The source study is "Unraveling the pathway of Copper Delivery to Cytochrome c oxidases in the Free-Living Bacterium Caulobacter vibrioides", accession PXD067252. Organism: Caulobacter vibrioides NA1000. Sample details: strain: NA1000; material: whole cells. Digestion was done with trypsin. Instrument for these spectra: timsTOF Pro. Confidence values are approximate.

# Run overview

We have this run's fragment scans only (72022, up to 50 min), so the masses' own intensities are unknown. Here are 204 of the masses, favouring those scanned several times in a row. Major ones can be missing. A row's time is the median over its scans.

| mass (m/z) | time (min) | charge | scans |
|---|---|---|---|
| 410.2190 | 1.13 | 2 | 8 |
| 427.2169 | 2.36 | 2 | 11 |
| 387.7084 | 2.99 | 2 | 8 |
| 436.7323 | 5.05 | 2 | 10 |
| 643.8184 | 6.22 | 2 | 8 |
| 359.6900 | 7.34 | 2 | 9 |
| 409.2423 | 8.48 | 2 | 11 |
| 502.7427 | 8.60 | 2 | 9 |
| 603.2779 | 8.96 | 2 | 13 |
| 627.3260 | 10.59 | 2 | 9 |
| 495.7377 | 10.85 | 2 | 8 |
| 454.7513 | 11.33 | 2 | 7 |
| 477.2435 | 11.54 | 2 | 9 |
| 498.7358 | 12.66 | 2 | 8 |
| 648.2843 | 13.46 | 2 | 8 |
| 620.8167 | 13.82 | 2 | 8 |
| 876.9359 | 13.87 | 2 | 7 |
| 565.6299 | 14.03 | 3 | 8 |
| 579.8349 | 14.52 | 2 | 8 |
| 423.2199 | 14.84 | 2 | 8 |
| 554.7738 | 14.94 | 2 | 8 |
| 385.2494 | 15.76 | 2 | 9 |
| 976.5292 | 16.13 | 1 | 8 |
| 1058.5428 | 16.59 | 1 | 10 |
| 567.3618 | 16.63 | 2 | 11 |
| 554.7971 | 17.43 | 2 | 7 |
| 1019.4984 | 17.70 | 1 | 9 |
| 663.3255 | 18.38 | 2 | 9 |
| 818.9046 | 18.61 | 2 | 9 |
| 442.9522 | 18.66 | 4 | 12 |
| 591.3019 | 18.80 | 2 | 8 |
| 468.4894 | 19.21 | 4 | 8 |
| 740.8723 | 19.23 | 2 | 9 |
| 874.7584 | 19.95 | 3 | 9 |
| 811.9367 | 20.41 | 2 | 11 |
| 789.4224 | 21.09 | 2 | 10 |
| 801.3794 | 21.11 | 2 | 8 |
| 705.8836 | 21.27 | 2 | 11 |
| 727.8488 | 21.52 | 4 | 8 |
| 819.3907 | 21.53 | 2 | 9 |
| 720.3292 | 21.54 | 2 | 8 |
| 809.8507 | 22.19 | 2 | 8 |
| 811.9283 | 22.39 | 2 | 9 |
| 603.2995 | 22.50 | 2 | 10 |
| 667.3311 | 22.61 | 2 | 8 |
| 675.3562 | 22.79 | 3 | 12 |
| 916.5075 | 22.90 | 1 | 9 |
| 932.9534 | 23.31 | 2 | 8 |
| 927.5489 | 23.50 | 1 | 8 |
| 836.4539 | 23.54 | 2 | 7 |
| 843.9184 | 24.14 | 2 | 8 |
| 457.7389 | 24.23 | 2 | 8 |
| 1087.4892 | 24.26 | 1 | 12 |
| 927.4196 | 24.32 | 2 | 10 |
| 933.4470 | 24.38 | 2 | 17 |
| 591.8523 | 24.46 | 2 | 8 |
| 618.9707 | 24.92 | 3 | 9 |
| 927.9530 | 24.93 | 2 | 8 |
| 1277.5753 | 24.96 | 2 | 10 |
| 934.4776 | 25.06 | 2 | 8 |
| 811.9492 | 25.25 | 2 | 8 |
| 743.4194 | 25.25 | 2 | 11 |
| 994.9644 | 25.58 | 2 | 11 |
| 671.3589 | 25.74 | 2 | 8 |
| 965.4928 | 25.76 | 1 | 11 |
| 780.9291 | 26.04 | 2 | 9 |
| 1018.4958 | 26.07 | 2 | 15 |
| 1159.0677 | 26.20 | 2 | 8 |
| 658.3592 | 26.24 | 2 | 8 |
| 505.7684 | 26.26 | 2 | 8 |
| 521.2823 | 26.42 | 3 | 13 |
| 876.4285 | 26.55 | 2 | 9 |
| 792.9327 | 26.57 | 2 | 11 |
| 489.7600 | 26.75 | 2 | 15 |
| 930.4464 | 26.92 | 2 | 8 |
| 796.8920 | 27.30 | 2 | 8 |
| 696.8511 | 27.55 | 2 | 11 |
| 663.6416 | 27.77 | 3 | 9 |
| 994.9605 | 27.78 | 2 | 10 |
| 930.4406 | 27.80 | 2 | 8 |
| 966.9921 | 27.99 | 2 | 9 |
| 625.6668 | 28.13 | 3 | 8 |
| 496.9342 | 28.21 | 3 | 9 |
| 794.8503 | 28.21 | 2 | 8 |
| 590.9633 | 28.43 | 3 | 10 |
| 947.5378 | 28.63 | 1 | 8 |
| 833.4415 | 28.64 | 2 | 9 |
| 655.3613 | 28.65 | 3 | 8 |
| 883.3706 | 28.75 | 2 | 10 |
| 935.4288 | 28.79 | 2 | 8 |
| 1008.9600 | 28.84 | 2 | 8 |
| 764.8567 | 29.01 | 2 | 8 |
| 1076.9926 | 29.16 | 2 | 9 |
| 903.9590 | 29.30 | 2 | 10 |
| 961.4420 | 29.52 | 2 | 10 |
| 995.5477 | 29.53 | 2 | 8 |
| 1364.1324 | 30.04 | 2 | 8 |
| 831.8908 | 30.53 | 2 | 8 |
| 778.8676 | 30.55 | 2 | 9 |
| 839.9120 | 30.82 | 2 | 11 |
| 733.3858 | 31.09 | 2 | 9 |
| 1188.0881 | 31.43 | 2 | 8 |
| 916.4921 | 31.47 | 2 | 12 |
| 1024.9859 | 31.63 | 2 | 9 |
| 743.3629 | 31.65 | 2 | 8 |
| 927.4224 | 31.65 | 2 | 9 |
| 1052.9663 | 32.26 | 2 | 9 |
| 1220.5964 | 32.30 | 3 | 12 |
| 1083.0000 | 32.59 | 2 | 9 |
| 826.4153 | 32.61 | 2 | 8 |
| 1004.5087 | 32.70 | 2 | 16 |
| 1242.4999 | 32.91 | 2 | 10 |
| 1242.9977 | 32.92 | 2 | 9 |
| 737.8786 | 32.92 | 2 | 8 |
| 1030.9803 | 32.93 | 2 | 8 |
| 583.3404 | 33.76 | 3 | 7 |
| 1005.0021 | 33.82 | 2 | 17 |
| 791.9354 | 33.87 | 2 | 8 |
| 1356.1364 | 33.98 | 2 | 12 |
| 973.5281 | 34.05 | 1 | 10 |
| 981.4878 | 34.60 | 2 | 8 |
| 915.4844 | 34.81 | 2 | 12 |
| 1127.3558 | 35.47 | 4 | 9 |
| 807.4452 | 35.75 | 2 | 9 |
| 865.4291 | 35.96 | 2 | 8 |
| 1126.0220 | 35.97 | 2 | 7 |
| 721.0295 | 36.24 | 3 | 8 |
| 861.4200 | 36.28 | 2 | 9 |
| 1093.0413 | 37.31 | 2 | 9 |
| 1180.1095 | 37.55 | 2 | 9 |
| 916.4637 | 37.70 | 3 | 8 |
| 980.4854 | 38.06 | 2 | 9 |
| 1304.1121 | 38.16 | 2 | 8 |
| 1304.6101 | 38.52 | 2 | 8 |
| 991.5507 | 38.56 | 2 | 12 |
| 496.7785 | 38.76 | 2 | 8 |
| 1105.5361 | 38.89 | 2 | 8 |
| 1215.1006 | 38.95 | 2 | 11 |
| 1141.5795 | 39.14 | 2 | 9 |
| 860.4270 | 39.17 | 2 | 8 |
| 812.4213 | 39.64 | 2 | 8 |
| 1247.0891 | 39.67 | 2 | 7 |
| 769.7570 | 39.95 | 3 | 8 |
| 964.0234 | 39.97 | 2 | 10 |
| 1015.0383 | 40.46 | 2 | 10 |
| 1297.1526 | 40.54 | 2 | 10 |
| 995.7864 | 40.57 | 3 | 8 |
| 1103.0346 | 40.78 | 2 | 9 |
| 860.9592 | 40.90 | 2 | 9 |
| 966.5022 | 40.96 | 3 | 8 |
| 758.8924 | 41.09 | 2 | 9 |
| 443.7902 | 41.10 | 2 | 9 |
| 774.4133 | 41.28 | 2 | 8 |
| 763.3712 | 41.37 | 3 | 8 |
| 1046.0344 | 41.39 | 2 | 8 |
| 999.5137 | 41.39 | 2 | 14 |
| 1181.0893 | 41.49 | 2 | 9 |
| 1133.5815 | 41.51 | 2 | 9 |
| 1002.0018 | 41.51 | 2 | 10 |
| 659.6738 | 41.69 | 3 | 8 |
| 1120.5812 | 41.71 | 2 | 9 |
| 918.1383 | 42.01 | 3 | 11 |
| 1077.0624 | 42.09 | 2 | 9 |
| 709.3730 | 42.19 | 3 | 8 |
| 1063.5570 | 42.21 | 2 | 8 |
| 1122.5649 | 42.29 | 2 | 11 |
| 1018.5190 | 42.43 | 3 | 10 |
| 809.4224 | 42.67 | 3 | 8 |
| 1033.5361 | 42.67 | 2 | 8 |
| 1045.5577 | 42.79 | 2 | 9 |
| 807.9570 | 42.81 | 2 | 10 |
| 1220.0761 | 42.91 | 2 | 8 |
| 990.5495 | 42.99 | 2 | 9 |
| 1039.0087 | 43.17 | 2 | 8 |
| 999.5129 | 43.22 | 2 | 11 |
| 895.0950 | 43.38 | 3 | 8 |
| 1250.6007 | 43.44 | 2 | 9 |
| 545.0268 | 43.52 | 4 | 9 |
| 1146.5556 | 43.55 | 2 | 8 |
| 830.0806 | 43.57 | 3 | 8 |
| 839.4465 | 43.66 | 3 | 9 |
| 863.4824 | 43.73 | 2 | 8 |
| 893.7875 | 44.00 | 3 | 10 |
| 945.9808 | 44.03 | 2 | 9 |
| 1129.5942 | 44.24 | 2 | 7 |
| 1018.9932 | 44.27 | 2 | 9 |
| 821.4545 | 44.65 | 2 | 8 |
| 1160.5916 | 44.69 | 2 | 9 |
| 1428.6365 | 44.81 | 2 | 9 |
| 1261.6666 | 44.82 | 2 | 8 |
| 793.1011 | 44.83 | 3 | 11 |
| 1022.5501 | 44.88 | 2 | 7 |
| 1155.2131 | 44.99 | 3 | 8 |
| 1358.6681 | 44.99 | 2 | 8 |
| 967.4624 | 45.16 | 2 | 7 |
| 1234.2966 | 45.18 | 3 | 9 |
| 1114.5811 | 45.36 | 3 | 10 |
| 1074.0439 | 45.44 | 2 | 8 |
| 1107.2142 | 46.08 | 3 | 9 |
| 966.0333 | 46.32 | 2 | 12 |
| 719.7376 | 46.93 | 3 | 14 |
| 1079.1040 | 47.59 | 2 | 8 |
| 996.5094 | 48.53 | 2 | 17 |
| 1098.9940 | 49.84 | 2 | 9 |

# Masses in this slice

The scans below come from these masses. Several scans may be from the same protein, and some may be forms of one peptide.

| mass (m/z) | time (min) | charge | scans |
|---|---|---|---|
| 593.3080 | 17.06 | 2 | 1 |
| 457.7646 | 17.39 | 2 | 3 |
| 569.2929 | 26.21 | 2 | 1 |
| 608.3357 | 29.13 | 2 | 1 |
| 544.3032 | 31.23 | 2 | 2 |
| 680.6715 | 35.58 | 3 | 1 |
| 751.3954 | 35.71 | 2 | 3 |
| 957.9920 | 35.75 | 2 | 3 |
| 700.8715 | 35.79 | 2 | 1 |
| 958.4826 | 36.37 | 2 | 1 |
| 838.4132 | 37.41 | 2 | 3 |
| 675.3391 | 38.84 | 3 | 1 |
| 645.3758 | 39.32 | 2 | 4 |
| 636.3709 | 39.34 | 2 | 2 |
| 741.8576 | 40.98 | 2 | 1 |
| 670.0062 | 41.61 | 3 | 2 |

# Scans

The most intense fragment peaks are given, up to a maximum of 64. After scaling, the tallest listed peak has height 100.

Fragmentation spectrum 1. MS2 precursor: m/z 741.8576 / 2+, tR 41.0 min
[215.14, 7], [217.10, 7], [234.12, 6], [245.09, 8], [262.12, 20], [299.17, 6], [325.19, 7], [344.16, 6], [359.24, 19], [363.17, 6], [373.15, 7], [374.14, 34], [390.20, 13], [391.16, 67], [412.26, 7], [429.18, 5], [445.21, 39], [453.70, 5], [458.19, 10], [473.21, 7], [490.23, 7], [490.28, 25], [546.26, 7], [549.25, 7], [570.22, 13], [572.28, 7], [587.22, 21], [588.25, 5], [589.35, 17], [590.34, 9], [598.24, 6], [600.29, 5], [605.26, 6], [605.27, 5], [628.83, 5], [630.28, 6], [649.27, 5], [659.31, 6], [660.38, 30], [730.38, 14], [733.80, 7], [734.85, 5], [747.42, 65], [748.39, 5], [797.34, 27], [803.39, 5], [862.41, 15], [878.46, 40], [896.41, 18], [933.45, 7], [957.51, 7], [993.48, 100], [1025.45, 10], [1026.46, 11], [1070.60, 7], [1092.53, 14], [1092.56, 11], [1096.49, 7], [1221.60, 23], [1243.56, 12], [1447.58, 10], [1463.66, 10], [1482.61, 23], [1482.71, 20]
Matched peaks:
234.12  a2
245.09  b2-NH3
262.12  b2
359.24  y3
363.17  a3
373.15  b3-H2O
374.14  b3-NH3
391.16  b3
458.19  NEVD internal
473.21  b4-NH3
490.23  b4
490.28  y4
589.35  y5
605.26  b5
659.31  y12-H2O++
660.38  y6
730.38  y7-NH3
747.42  y7
878.46  y8
993.48  y9
1092.56  y10
1221.60  y11
1482.71  prec
Best candidate: FNEVDMSAVMALR - 99%

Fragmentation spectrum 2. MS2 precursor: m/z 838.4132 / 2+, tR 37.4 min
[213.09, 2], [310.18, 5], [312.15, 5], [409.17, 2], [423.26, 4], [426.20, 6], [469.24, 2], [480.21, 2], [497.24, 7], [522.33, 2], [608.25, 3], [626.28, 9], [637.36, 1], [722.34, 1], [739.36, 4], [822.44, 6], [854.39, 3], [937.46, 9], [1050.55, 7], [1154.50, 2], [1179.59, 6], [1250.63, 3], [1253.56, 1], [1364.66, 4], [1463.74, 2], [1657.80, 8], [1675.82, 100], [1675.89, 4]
Matched peaks:
213.09  b2
310.18  y2
312.15  b3
409.17  b4-NH3
423.26  y3
426.20  b4
469.24  a5
480.21  b5-NH3
497.24  b5
522.33  y4
626.28  b6
637.36  y5
722.34  b7-NH3
739.36  b7
822.44  y7
854.39  b8
937.46  y8
1050.55  y9
1154.50  b11
1179.59  y10
1250.63  y11
1253.56  b12
1364.66  y12
1463.74  y13
1675.82  prec
Best candidate: PDVNAEIDGQDVIYK - 99%

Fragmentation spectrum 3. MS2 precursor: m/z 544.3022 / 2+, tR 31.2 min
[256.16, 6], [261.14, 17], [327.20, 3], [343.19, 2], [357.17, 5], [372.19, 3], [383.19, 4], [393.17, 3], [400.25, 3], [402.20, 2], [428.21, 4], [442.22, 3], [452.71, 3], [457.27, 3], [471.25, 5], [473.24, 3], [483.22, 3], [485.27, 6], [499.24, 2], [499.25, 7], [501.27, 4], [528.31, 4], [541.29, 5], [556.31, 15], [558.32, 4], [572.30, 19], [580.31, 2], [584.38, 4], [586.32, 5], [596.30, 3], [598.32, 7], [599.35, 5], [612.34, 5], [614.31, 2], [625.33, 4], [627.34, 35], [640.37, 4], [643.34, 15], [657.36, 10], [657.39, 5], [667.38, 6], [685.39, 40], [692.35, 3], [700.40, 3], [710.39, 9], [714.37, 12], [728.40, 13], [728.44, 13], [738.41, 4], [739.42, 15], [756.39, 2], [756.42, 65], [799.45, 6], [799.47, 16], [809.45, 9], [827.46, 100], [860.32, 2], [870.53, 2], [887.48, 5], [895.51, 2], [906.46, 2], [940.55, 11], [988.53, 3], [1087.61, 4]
Matched peaks:
256.16  ALA internal
261.14  y2
327.20  ALAA internal
343.19  b7++
357.17  GDAL internal
372.19  KGDA internal
402.20  TKGD internal
501.27  b5
572.30  b6
657.39  a7
667.38  b7-H2O
685.39  b7
738.41  b8-H2O
756.42  b8
799.47  a9
809.45  b9-H2O
827.46  b9
887.48  y9
940.55  b10
988.53  y10
Best candidate: VTKGDALAALE - 99%

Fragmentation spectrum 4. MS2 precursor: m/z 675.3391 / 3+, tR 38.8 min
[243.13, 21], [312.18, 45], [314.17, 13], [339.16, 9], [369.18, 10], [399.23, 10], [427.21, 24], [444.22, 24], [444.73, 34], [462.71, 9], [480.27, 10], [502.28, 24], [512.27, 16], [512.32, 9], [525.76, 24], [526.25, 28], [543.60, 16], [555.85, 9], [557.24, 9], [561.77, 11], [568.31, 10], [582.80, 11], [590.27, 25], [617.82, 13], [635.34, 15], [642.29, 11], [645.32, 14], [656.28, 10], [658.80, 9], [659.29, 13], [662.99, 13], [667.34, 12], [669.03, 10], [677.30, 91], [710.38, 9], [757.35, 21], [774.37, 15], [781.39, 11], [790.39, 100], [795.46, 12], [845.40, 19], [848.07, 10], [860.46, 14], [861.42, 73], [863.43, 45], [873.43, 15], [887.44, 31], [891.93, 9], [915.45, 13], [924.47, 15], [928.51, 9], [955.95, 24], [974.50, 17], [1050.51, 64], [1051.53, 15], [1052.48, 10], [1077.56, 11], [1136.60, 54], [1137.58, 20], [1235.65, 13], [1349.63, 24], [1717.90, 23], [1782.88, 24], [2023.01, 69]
Matched peaks:
243.13  b2
312.18  y2
339.16  y5++
399.23  EIR internal
427.21  y3
444.22  b7++
512.32  b4
525.76  b8++
526.25  b8++ iso1
590.27  y4
617.82  b10++
659.29  y5-H2O
677.30  y5
790.39  y6
861.42  y7
887.44  b7
955.95  y15++
974.50  y8
1050.51  b8
1137.58  y9
Best candidate: IEIRPMM[Oxidation]YLALSYDHR - 50% / IEIRPM[Oxidation]MYLALSYDHR - 50%
Too few site-determining ions to place the modification firmly.

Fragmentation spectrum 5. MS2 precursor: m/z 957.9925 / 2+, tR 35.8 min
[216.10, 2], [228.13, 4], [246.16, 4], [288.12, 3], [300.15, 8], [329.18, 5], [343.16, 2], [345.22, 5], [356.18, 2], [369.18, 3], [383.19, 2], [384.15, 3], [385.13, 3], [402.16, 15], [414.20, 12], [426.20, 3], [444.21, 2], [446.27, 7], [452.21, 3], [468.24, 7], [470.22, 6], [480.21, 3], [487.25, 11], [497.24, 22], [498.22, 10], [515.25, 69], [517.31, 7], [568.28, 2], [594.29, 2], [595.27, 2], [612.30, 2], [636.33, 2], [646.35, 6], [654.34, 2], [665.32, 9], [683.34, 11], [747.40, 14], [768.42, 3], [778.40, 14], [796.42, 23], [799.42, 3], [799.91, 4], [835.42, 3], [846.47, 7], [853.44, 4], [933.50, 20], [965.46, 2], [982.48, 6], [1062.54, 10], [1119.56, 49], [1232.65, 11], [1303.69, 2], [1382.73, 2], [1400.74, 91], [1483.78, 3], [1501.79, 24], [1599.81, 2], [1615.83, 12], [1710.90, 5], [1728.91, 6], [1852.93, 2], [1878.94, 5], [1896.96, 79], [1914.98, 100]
Matched peaks:
216.10  NT internal
228.13  IN internal
246.16  y2
300.15  b3
329.18  INT internal
343.16  DIN internal
345.22  y3
414.20  b4
444.21  DINT internal
446.27  y4
468.24  PALGE internal
487.25  a5
497.24  b5-H2O
498.22  b5-NH3
515.25  b5
517.31  y5
594.29  b6-H2O
595.27  b6-NH3
612.30  b6
646.35  y6
683.34  b7
747.40  y7
768.42  a8
796.42  b8
799.42  y16-H2O++
799.91  y16-NH3++
846.47  y8
853.44  b9
933.50  y9
965.46  b10-NH3
982.48  b10
1062.54  y10
1119.56  y11
1232.65  y12
1303.69  y13
1382.73  y14-H2O
1400.74  y14
1483.78  y15-H2O
1501.79  y15
1615.83  y16
1710.90  y17-H2O
1728.91  y17
1914.98  prec
Best candidate: ADINTPALGESVTEATVAR - 99%

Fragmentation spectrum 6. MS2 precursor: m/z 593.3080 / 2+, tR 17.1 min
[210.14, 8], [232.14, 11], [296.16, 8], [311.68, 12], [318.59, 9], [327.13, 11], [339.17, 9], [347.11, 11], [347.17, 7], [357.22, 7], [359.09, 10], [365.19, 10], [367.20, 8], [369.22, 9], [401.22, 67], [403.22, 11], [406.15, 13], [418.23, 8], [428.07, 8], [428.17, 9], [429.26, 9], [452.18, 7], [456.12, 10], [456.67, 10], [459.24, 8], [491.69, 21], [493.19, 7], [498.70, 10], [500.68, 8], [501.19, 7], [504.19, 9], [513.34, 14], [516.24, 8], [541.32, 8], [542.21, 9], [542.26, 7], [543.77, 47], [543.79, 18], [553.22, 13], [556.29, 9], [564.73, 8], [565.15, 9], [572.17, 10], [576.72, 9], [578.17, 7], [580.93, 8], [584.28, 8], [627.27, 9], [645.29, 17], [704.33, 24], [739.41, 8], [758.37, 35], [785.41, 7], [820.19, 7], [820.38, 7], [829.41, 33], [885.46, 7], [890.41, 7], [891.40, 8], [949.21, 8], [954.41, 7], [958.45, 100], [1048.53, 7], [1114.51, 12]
Matched peaks:
357.22  b3
401.22  y3
516.24  y4
543.77  y9++
627.27  y5-H2O
645.29  y5
758.37  y6
785.41  b7
829.41  y7
958.45  y8
Best candidate: VKEAIEDPQ[Deamidated]R - 50% / VKEALEDPQ[Deamidated]R - 50%
The sequence fits with Ile and with Leu.

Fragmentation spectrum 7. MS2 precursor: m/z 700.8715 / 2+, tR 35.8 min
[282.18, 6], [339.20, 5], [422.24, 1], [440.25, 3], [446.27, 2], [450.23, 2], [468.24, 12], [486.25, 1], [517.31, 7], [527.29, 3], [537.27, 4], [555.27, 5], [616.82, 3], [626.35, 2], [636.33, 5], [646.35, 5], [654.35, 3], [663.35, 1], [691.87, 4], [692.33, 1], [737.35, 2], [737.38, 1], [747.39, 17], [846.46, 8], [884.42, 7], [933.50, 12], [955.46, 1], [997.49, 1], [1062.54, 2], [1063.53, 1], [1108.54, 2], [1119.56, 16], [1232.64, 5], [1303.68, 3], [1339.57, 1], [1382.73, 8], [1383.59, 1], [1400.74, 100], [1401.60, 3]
Compared with scan 5, the neutral mass is about 514.24 Da lighter. Shared peaks include scan 5's y6, y7, y8, y9, y10, y11, y12 and y13. Moved by the same mass: that scan's b8 to 282.18 (b3 here), b9 to 339.20 (b4 here), b10 to 468.24 (b5 here).
Matched peaks:
282.18  b3
339.20  b4
440.25  a5
446.27  y4
450.23  b5-H2O
468.24  b5
517.31  y5
537.27  b6-H2O
555.27  b6
616.82  y12++
626.35  a7
636.33  b7-H2O
646.35  y6
654.35  b7
691.87  prec-H2O++
737.38  b8-H2O
747.39  y7
846.46  y8
933.50  y9
955.46  b10
1062.54  y10
1119.56  y11
1232.64  y12
1303.68  y13
1400.74  prec
Best candidate: PALGESVTEATVAR - 99%

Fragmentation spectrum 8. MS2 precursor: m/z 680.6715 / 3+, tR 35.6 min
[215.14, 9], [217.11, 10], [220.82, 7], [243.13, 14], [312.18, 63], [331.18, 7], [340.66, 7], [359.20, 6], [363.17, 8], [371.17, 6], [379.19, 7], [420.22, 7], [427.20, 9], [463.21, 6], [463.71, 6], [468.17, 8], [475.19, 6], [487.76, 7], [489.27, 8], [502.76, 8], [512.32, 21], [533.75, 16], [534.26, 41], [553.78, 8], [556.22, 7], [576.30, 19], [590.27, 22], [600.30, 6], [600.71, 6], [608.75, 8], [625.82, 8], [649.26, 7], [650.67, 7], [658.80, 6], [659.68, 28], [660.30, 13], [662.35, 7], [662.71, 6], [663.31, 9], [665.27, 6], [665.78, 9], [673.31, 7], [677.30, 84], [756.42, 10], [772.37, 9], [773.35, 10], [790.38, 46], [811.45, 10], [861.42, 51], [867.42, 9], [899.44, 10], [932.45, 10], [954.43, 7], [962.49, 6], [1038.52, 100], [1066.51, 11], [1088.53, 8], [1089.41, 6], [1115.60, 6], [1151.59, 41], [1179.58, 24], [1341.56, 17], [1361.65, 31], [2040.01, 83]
Matched peaks:
215.14  a2
243.13  b2
312.18  y2
427.20  y3
487.76  y8++
512.32  b4
533.75  b8++
590.27  y4
625.82  b10++
677.30  y5
756.42  b6
772.37  y6-H2O
773.35  y6-NH3
790.38  y6
861.42  y7
899.44  y14++
1038.52  a8
1066.51  b8
1151.59  a9
1179.58  b9
2040.01  prec
Best candidate: IEIRPM[Oxidation]M[Oxidation]YLALSYDHR - 99%

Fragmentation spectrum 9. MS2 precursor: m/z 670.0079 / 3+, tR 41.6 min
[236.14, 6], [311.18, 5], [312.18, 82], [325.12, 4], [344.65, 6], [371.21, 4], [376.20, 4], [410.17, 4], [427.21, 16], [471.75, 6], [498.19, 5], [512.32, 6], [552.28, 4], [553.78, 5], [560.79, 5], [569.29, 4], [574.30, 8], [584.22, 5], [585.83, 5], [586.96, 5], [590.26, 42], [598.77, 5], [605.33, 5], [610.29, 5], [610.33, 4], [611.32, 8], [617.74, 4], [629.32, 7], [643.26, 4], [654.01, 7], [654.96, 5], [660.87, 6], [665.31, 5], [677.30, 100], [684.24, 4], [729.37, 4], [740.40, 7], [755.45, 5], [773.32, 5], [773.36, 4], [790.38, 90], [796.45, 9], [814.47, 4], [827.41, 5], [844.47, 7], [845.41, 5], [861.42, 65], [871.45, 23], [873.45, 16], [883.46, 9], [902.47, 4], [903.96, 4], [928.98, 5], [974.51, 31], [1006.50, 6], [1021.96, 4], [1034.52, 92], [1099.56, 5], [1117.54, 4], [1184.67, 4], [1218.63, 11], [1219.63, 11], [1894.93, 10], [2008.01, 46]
Against scan 8, this peptide measures about 31.99 Da lighter. Shared peaks include that scan's b4, y2, y3, y4, y5, y6 and y7. Moved by the same mass, divided by the ion's charge: scan 8's b8 to 1034.52, y14++ to 883.46.
Matched peaks:
312.18  y2
410.17  y3-NH3
427.21  y3
512.32  b4
569.29  y9++
574.30  b9++
590.26  y4
677.30  y5
740.40  b6
773.36  y6-NH3
790.38  y6
861.42  y7
871.45  b7
883.46  y14++
974.51  y8
1034.52  b8
1218.63  b10
1219.63  b10 iso1
1894.93  y15
2008.01  prec
Best candidate: IEIRPMMYLALSYDHR - 99%

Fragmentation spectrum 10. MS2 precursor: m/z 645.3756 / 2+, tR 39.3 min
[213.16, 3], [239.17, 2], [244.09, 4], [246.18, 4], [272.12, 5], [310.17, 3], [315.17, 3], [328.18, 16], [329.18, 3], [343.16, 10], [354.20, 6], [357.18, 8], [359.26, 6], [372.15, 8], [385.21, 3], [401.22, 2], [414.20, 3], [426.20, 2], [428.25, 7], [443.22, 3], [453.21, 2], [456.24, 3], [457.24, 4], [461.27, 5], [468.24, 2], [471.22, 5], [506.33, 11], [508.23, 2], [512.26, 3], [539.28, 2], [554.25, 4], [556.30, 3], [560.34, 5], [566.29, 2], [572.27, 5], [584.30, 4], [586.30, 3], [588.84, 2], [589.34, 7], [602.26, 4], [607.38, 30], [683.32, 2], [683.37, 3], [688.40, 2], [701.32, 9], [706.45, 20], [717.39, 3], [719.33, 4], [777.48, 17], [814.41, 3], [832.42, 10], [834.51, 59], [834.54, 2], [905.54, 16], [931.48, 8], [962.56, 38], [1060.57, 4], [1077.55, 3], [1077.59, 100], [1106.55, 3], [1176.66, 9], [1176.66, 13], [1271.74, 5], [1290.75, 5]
Matched peaks:
213.16  b2
244.09  DGA internal
246.18  y2
272.12  VDG internal
310.17  b3-H2O
328.18  b3
329.18  GAVT internal
343.16  VDGA internal
359.26  y3
385.21  b4
428.25  a5
456.24  b5
461.27  VTFL internal
506.33  y4
566.29  b7-H2O
584.30  b7
588.84  y12++
607.38  y5
683.37  b8
706.45  y6
777.48  y7
834.51  y8
905.54  y9
931.48  b10
962.56  y10
1060.57  y11-NH3
1077.59  y11
1176.66  y12
Best candidate: IVDGAGAVTFLVK - 99%

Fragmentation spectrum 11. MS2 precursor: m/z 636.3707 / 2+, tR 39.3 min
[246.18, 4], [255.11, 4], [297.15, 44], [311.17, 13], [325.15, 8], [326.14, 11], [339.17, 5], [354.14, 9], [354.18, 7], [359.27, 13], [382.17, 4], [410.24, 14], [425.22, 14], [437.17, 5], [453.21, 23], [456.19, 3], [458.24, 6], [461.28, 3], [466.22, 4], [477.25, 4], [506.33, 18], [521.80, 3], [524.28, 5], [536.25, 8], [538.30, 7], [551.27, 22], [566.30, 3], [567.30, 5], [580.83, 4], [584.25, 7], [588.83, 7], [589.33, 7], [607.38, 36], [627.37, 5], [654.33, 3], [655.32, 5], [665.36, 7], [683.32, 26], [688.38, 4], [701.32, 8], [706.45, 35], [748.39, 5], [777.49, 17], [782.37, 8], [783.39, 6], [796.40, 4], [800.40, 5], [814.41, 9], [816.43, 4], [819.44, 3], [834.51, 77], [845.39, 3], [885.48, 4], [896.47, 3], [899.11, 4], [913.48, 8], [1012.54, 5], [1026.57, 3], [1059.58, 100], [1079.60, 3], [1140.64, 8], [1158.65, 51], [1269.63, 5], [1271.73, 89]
Compared with scan 10, this peptide measures about 18.01 Da lighter. Shared peaks include scan 10's y2, y3, y4, y5, y6, y7 and y8. Moved by the same mass: scan 10's b7 to 566.30, b8 to 665.36, b10 to 913.48, y11 to 1059.58, y12 to 1158.65.
Matched peaks:
246.18  y2
325.15  VD[Dehydrated]GA internal
359.27  y3
461.28  VTFL internal
477.25  b6-H2O
506.33  y4
538.30  a7
566.30  b7
607.38  y5
627.37  prec-H2O++
665.36  b8
706.45  y6
748.39  b9-H2O
777.49  y7
834.51  y8
913.48  b10
1026.57  b11
1059.58  y11
1140.64  y12-H2O
1158.65  y12
1271.73  prec
Best candidate: IVD[Dehydrated]GAGAVTFLVK - 85%

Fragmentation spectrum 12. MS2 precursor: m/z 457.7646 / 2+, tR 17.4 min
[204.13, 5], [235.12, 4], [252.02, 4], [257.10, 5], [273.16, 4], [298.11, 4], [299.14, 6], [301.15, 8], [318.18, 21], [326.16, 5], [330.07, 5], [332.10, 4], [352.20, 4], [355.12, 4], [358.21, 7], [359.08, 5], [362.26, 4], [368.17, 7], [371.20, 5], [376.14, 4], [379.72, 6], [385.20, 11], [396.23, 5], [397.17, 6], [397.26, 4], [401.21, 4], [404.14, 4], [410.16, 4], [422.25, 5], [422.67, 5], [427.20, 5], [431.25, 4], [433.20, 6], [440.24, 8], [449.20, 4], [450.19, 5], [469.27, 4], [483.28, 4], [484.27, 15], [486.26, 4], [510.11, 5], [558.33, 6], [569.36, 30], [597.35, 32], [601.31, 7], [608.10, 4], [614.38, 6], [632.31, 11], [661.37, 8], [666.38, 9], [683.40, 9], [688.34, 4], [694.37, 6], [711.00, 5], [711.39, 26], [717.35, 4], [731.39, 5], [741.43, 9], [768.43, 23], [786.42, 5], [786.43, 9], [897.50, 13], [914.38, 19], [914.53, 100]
Matched peaks:
204.13  y2
301.15  y3-NH3
318.18  y3
368.17  b3-NH3
371.20  y7-NH3++
379.72  y7++
385.20  b3
484.27  b4
569.36  a5
597.35  b5
661.37  y6
683.40  a6
694.37  b6-NH3
711.39  b6
768.43  b7
914.53  prec
Best candidate: RPMVINGK - 99%

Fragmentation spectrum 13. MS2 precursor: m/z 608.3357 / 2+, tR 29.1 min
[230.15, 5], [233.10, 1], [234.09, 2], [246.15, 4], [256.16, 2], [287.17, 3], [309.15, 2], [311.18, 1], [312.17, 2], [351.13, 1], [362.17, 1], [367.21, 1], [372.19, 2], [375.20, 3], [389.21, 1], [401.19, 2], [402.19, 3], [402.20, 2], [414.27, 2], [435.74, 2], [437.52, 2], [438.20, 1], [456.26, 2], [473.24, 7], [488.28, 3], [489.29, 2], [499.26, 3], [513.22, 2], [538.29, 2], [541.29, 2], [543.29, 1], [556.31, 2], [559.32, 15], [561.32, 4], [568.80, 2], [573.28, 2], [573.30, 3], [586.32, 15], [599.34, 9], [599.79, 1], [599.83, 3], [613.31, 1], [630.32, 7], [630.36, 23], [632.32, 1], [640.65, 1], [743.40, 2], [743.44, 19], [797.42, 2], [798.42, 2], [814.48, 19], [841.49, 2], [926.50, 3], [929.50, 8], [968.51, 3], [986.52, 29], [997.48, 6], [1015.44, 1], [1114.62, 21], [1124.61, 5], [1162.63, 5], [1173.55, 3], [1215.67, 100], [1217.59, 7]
Matched peaks:
230.15  b2
246.15  y2
256.16  ALA internal
287.17  b3
372.19  KGDA internal
375.20  y3
402.20  b4
456.26  y9-H2O++
473.24  b5
488.28  y4
559.32  y5
586.32  b6
599.34  prec-H2O++
599.83  prec-NH3++
630.36  y6
743.44  y7
814.48  y8
841.49  b9
929.50  y9
968.51  y10-H2O
986.52  y10
1114.62  y11
1215.67  prec
Best candidate: TKGDALAALEAR - 99%

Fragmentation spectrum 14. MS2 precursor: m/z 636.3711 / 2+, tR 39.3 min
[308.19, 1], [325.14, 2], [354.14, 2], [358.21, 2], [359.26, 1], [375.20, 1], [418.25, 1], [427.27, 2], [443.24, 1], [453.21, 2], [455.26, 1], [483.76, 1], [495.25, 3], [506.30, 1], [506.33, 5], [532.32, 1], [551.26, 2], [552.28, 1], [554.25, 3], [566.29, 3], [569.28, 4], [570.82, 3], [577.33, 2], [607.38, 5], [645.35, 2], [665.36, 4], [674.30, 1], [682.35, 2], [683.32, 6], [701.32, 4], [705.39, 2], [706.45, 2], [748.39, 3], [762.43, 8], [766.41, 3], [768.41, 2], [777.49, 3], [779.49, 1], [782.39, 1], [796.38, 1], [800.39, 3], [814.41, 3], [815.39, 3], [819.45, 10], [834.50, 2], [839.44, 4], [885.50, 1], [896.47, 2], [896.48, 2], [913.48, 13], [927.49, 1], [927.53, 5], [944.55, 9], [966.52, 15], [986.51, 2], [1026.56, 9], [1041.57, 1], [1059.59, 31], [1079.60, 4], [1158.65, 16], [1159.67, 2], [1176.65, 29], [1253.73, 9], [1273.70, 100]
Matched peaks:
359.26  y3
495.25  b6
506.33  y4
566.29  b7
570.82  y12-H2O++
607.38  y5
665.36  b8
706.45  y6
748.39  b9-H2O
766.41  b9
777.49  y7
834.50  y8
913.48  b10
944.55  y10-H2O
1026.56  b11
1041.57  y11-H2O
1059.59  y11
1158.65  y12
Best candidate: IVD[Dehydrated]GAGAVTFLVK - 40%

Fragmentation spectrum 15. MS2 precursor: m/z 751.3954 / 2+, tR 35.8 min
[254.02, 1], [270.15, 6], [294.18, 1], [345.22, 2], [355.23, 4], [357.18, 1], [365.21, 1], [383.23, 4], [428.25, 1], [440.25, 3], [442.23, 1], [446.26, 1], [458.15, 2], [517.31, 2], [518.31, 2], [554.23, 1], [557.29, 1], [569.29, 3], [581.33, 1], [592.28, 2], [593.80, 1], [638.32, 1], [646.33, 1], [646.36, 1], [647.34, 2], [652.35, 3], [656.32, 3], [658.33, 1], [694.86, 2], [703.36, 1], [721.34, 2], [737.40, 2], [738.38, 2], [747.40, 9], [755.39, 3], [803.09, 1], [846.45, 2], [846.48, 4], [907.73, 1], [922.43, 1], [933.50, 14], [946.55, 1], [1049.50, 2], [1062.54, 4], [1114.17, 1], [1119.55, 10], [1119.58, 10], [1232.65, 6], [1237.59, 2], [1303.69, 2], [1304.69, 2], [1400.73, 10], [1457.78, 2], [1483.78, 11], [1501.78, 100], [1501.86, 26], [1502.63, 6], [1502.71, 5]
Compared with scan 7, the neutral mass is about 101.05 Da heavier. Shared peaks include that scan's y6, y7, y8, y9, y10, y11, y12 and y13. Shifted by that mass: scan 7's b3 to 383.23 (b4 here), b4 to 440.25 (b5 here), b5 to 569.29 (b6 here), b6 to 656.32 (b7 here), b7 to 755.39 (b8 here).
Matched peaks:
270.15  b3
345.22  y3
355.23  a4
383.23  b4
428.25  y4-H2O
440.25  b5
517.31  y5
569.29  b6
638.32  b7-H2O
646.36  y6
652.35  y13++
656.32  b7
737.40  b8-H2O
747.40  y7
755.39  b8
846.48  y8
933.50  y9
1062.54  y10
1119.58  y11
1232.65  y12
1303.69  y13
1304.69  y13 iso1
1400.73  y14
1501.78  prec
Best candidate: TPALGESVTEATVAR - 99%

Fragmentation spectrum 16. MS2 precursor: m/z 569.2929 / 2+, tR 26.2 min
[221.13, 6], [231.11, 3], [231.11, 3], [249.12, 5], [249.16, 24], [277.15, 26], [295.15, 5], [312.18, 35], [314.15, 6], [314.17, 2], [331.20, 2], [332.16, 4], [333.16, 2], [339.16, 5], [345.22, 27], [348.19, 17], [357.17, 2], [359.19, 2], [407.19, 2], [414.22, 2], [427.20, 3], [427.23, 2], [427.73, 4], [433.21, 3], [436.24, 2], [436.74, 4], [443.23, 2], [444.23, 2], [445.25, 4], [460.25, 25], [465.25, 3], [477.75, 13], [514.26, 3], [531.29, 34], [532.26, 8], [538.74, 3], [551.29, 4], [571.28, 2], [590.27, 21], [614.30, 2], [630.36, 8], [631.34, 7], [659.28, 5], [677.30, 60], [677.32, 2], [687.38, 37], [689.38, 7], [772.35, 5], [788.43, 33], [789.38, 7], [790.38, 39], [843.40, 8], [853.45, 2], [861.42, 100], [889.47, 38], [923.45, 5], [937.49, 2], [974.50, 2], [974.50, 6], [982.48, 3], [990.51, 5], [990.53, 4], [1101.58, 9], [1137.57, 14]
Against scan 9, the neutral mass is about 870.43 Da lighter. Recurring here: scan 9's y2, y3, y4, y5, y6, y7 and y8.
Matched peaks:
249.16  a2
277.15  b2
295.15  y2-NH3
312.18  y2
339.16  y5++
348.19  b3
427.20  y3
590.27  y4
659.28  y5-H2O
677.30  y5
790.38  y6
861.42  y7
974.50  y8
1137.57  prec
Best candidate: YLALSYDHR - 90%

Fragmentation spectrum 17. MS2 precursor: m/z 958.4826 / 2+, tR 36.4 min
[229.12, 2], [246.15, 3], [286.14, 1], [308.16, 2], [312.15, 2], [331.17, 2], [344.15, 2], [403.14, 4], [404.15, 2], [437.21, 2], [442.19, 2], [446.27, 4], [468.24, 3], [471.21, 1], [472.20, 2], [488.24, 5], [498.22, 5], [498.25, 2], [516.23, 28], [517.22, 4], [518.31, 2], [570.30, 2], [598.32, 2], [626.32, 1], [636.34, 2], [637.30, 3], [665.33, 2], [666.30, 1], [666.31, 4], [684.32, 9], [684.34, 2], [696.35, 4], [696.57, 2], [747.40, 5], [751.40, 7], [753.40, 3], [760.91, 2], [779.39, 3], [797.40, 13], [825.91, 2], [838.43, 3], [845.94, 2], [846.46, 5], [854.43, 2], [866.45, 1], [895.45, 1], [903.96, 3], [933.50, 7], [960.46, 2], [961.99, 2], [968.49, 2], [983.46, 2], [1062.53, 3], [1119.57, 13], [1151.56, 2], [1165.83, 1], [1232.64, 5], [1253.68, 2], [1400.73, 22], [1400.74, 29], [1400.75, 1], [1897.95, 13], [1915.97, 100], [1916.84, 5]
Compared with scan 5, the neutral mass is about 0.98 Da heavier. Recurring here: scan 5's y4, y7, y8, y9, y10, y11, y12 and y14. Shifted by that mass: that scan's b5 to 516.23, b7 to 684.32, b8 to 797.40, b9 to 854.43, b10 to 983.46.
Matched peaks:
246.15  y2
446.27  y4
488.24  a5
498.22  b5-H2O
516.23  b5
666.31  b7-H2O
684.32  b7
747.40  y7
751.40  y15++
779.39  b8-H2O
797.40  b8
846.46  y8
854.43  b9
933.50  y9
983.46  b10
1062.53  y10
1119.57  y11
1151.56  b12-H2O
1232.64  y12
1400.74  y14
1915.97  prec
Best candidate: ADIN[Deamidated]TPALGESVTEATVAR - 95%

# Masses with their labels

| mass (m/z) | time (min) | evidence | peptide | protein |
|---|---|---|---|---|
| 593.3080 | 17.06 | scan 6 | VKEAIEDPQ[Deamidated]R (I or L uncertain) | sucB |
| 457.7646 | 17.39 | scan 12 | RPMVINGK | sucB |
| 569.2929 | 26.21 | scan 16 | YLALSYDHR | sucB |
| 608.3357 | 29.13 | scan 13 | TKGDALAALEAR | sucB |
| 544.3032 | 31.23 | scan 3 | VTKGDALAALE | sucB |
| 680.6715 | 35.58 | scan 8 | IEIRPM[Oxidation]M[Oxidation]YLALSYDHR | sucB |
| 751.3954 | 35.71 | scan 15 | TPALGESVTEATVAR | sucB |
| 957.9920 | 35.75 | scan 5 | ADINTPALGESVTEATVAR | sucB |
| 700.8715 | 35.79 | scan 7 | PALGESVTEATVAR | sucB |
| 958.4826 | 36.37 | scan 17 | ADIN[Deamidated]TPALGESVTEATVAR | sucB |
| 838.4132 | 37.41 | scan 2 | PDVNAEIDGQDVIYK | sucB |
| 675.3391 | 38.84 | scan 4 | IEIRPMM[Oxidation]YLALSYDHR (site uncertain) | sucB |
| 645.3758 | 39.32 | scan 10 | IVDGAGAVTFLVK | sucB |
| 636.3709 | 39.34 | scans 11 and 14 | IVD[Dehydrated]GAGAVTFLVK | sucB |
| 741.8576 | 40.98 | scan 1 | FNEVDMSAVMALR | sucB |
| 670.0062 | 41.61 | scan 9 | IEIRPMMYLALSYDHR | sucB |

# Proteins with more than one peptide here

- Scans 1, 2, 3, 4, 5, 6, 7, 8, 9, 10, 11, 12, 13, 15, 16 and 17: 12 peptides of Dihydrolipoyllysine-residue succinyltransferase component of 2-oxoglutarate dehydrogenase complex (sucB, A0A0H3C529). These scans cover residues 2-20, 141-153, 202-214, 247-261 and 351-397 of its 402 residues. Scan 14 may belong here too.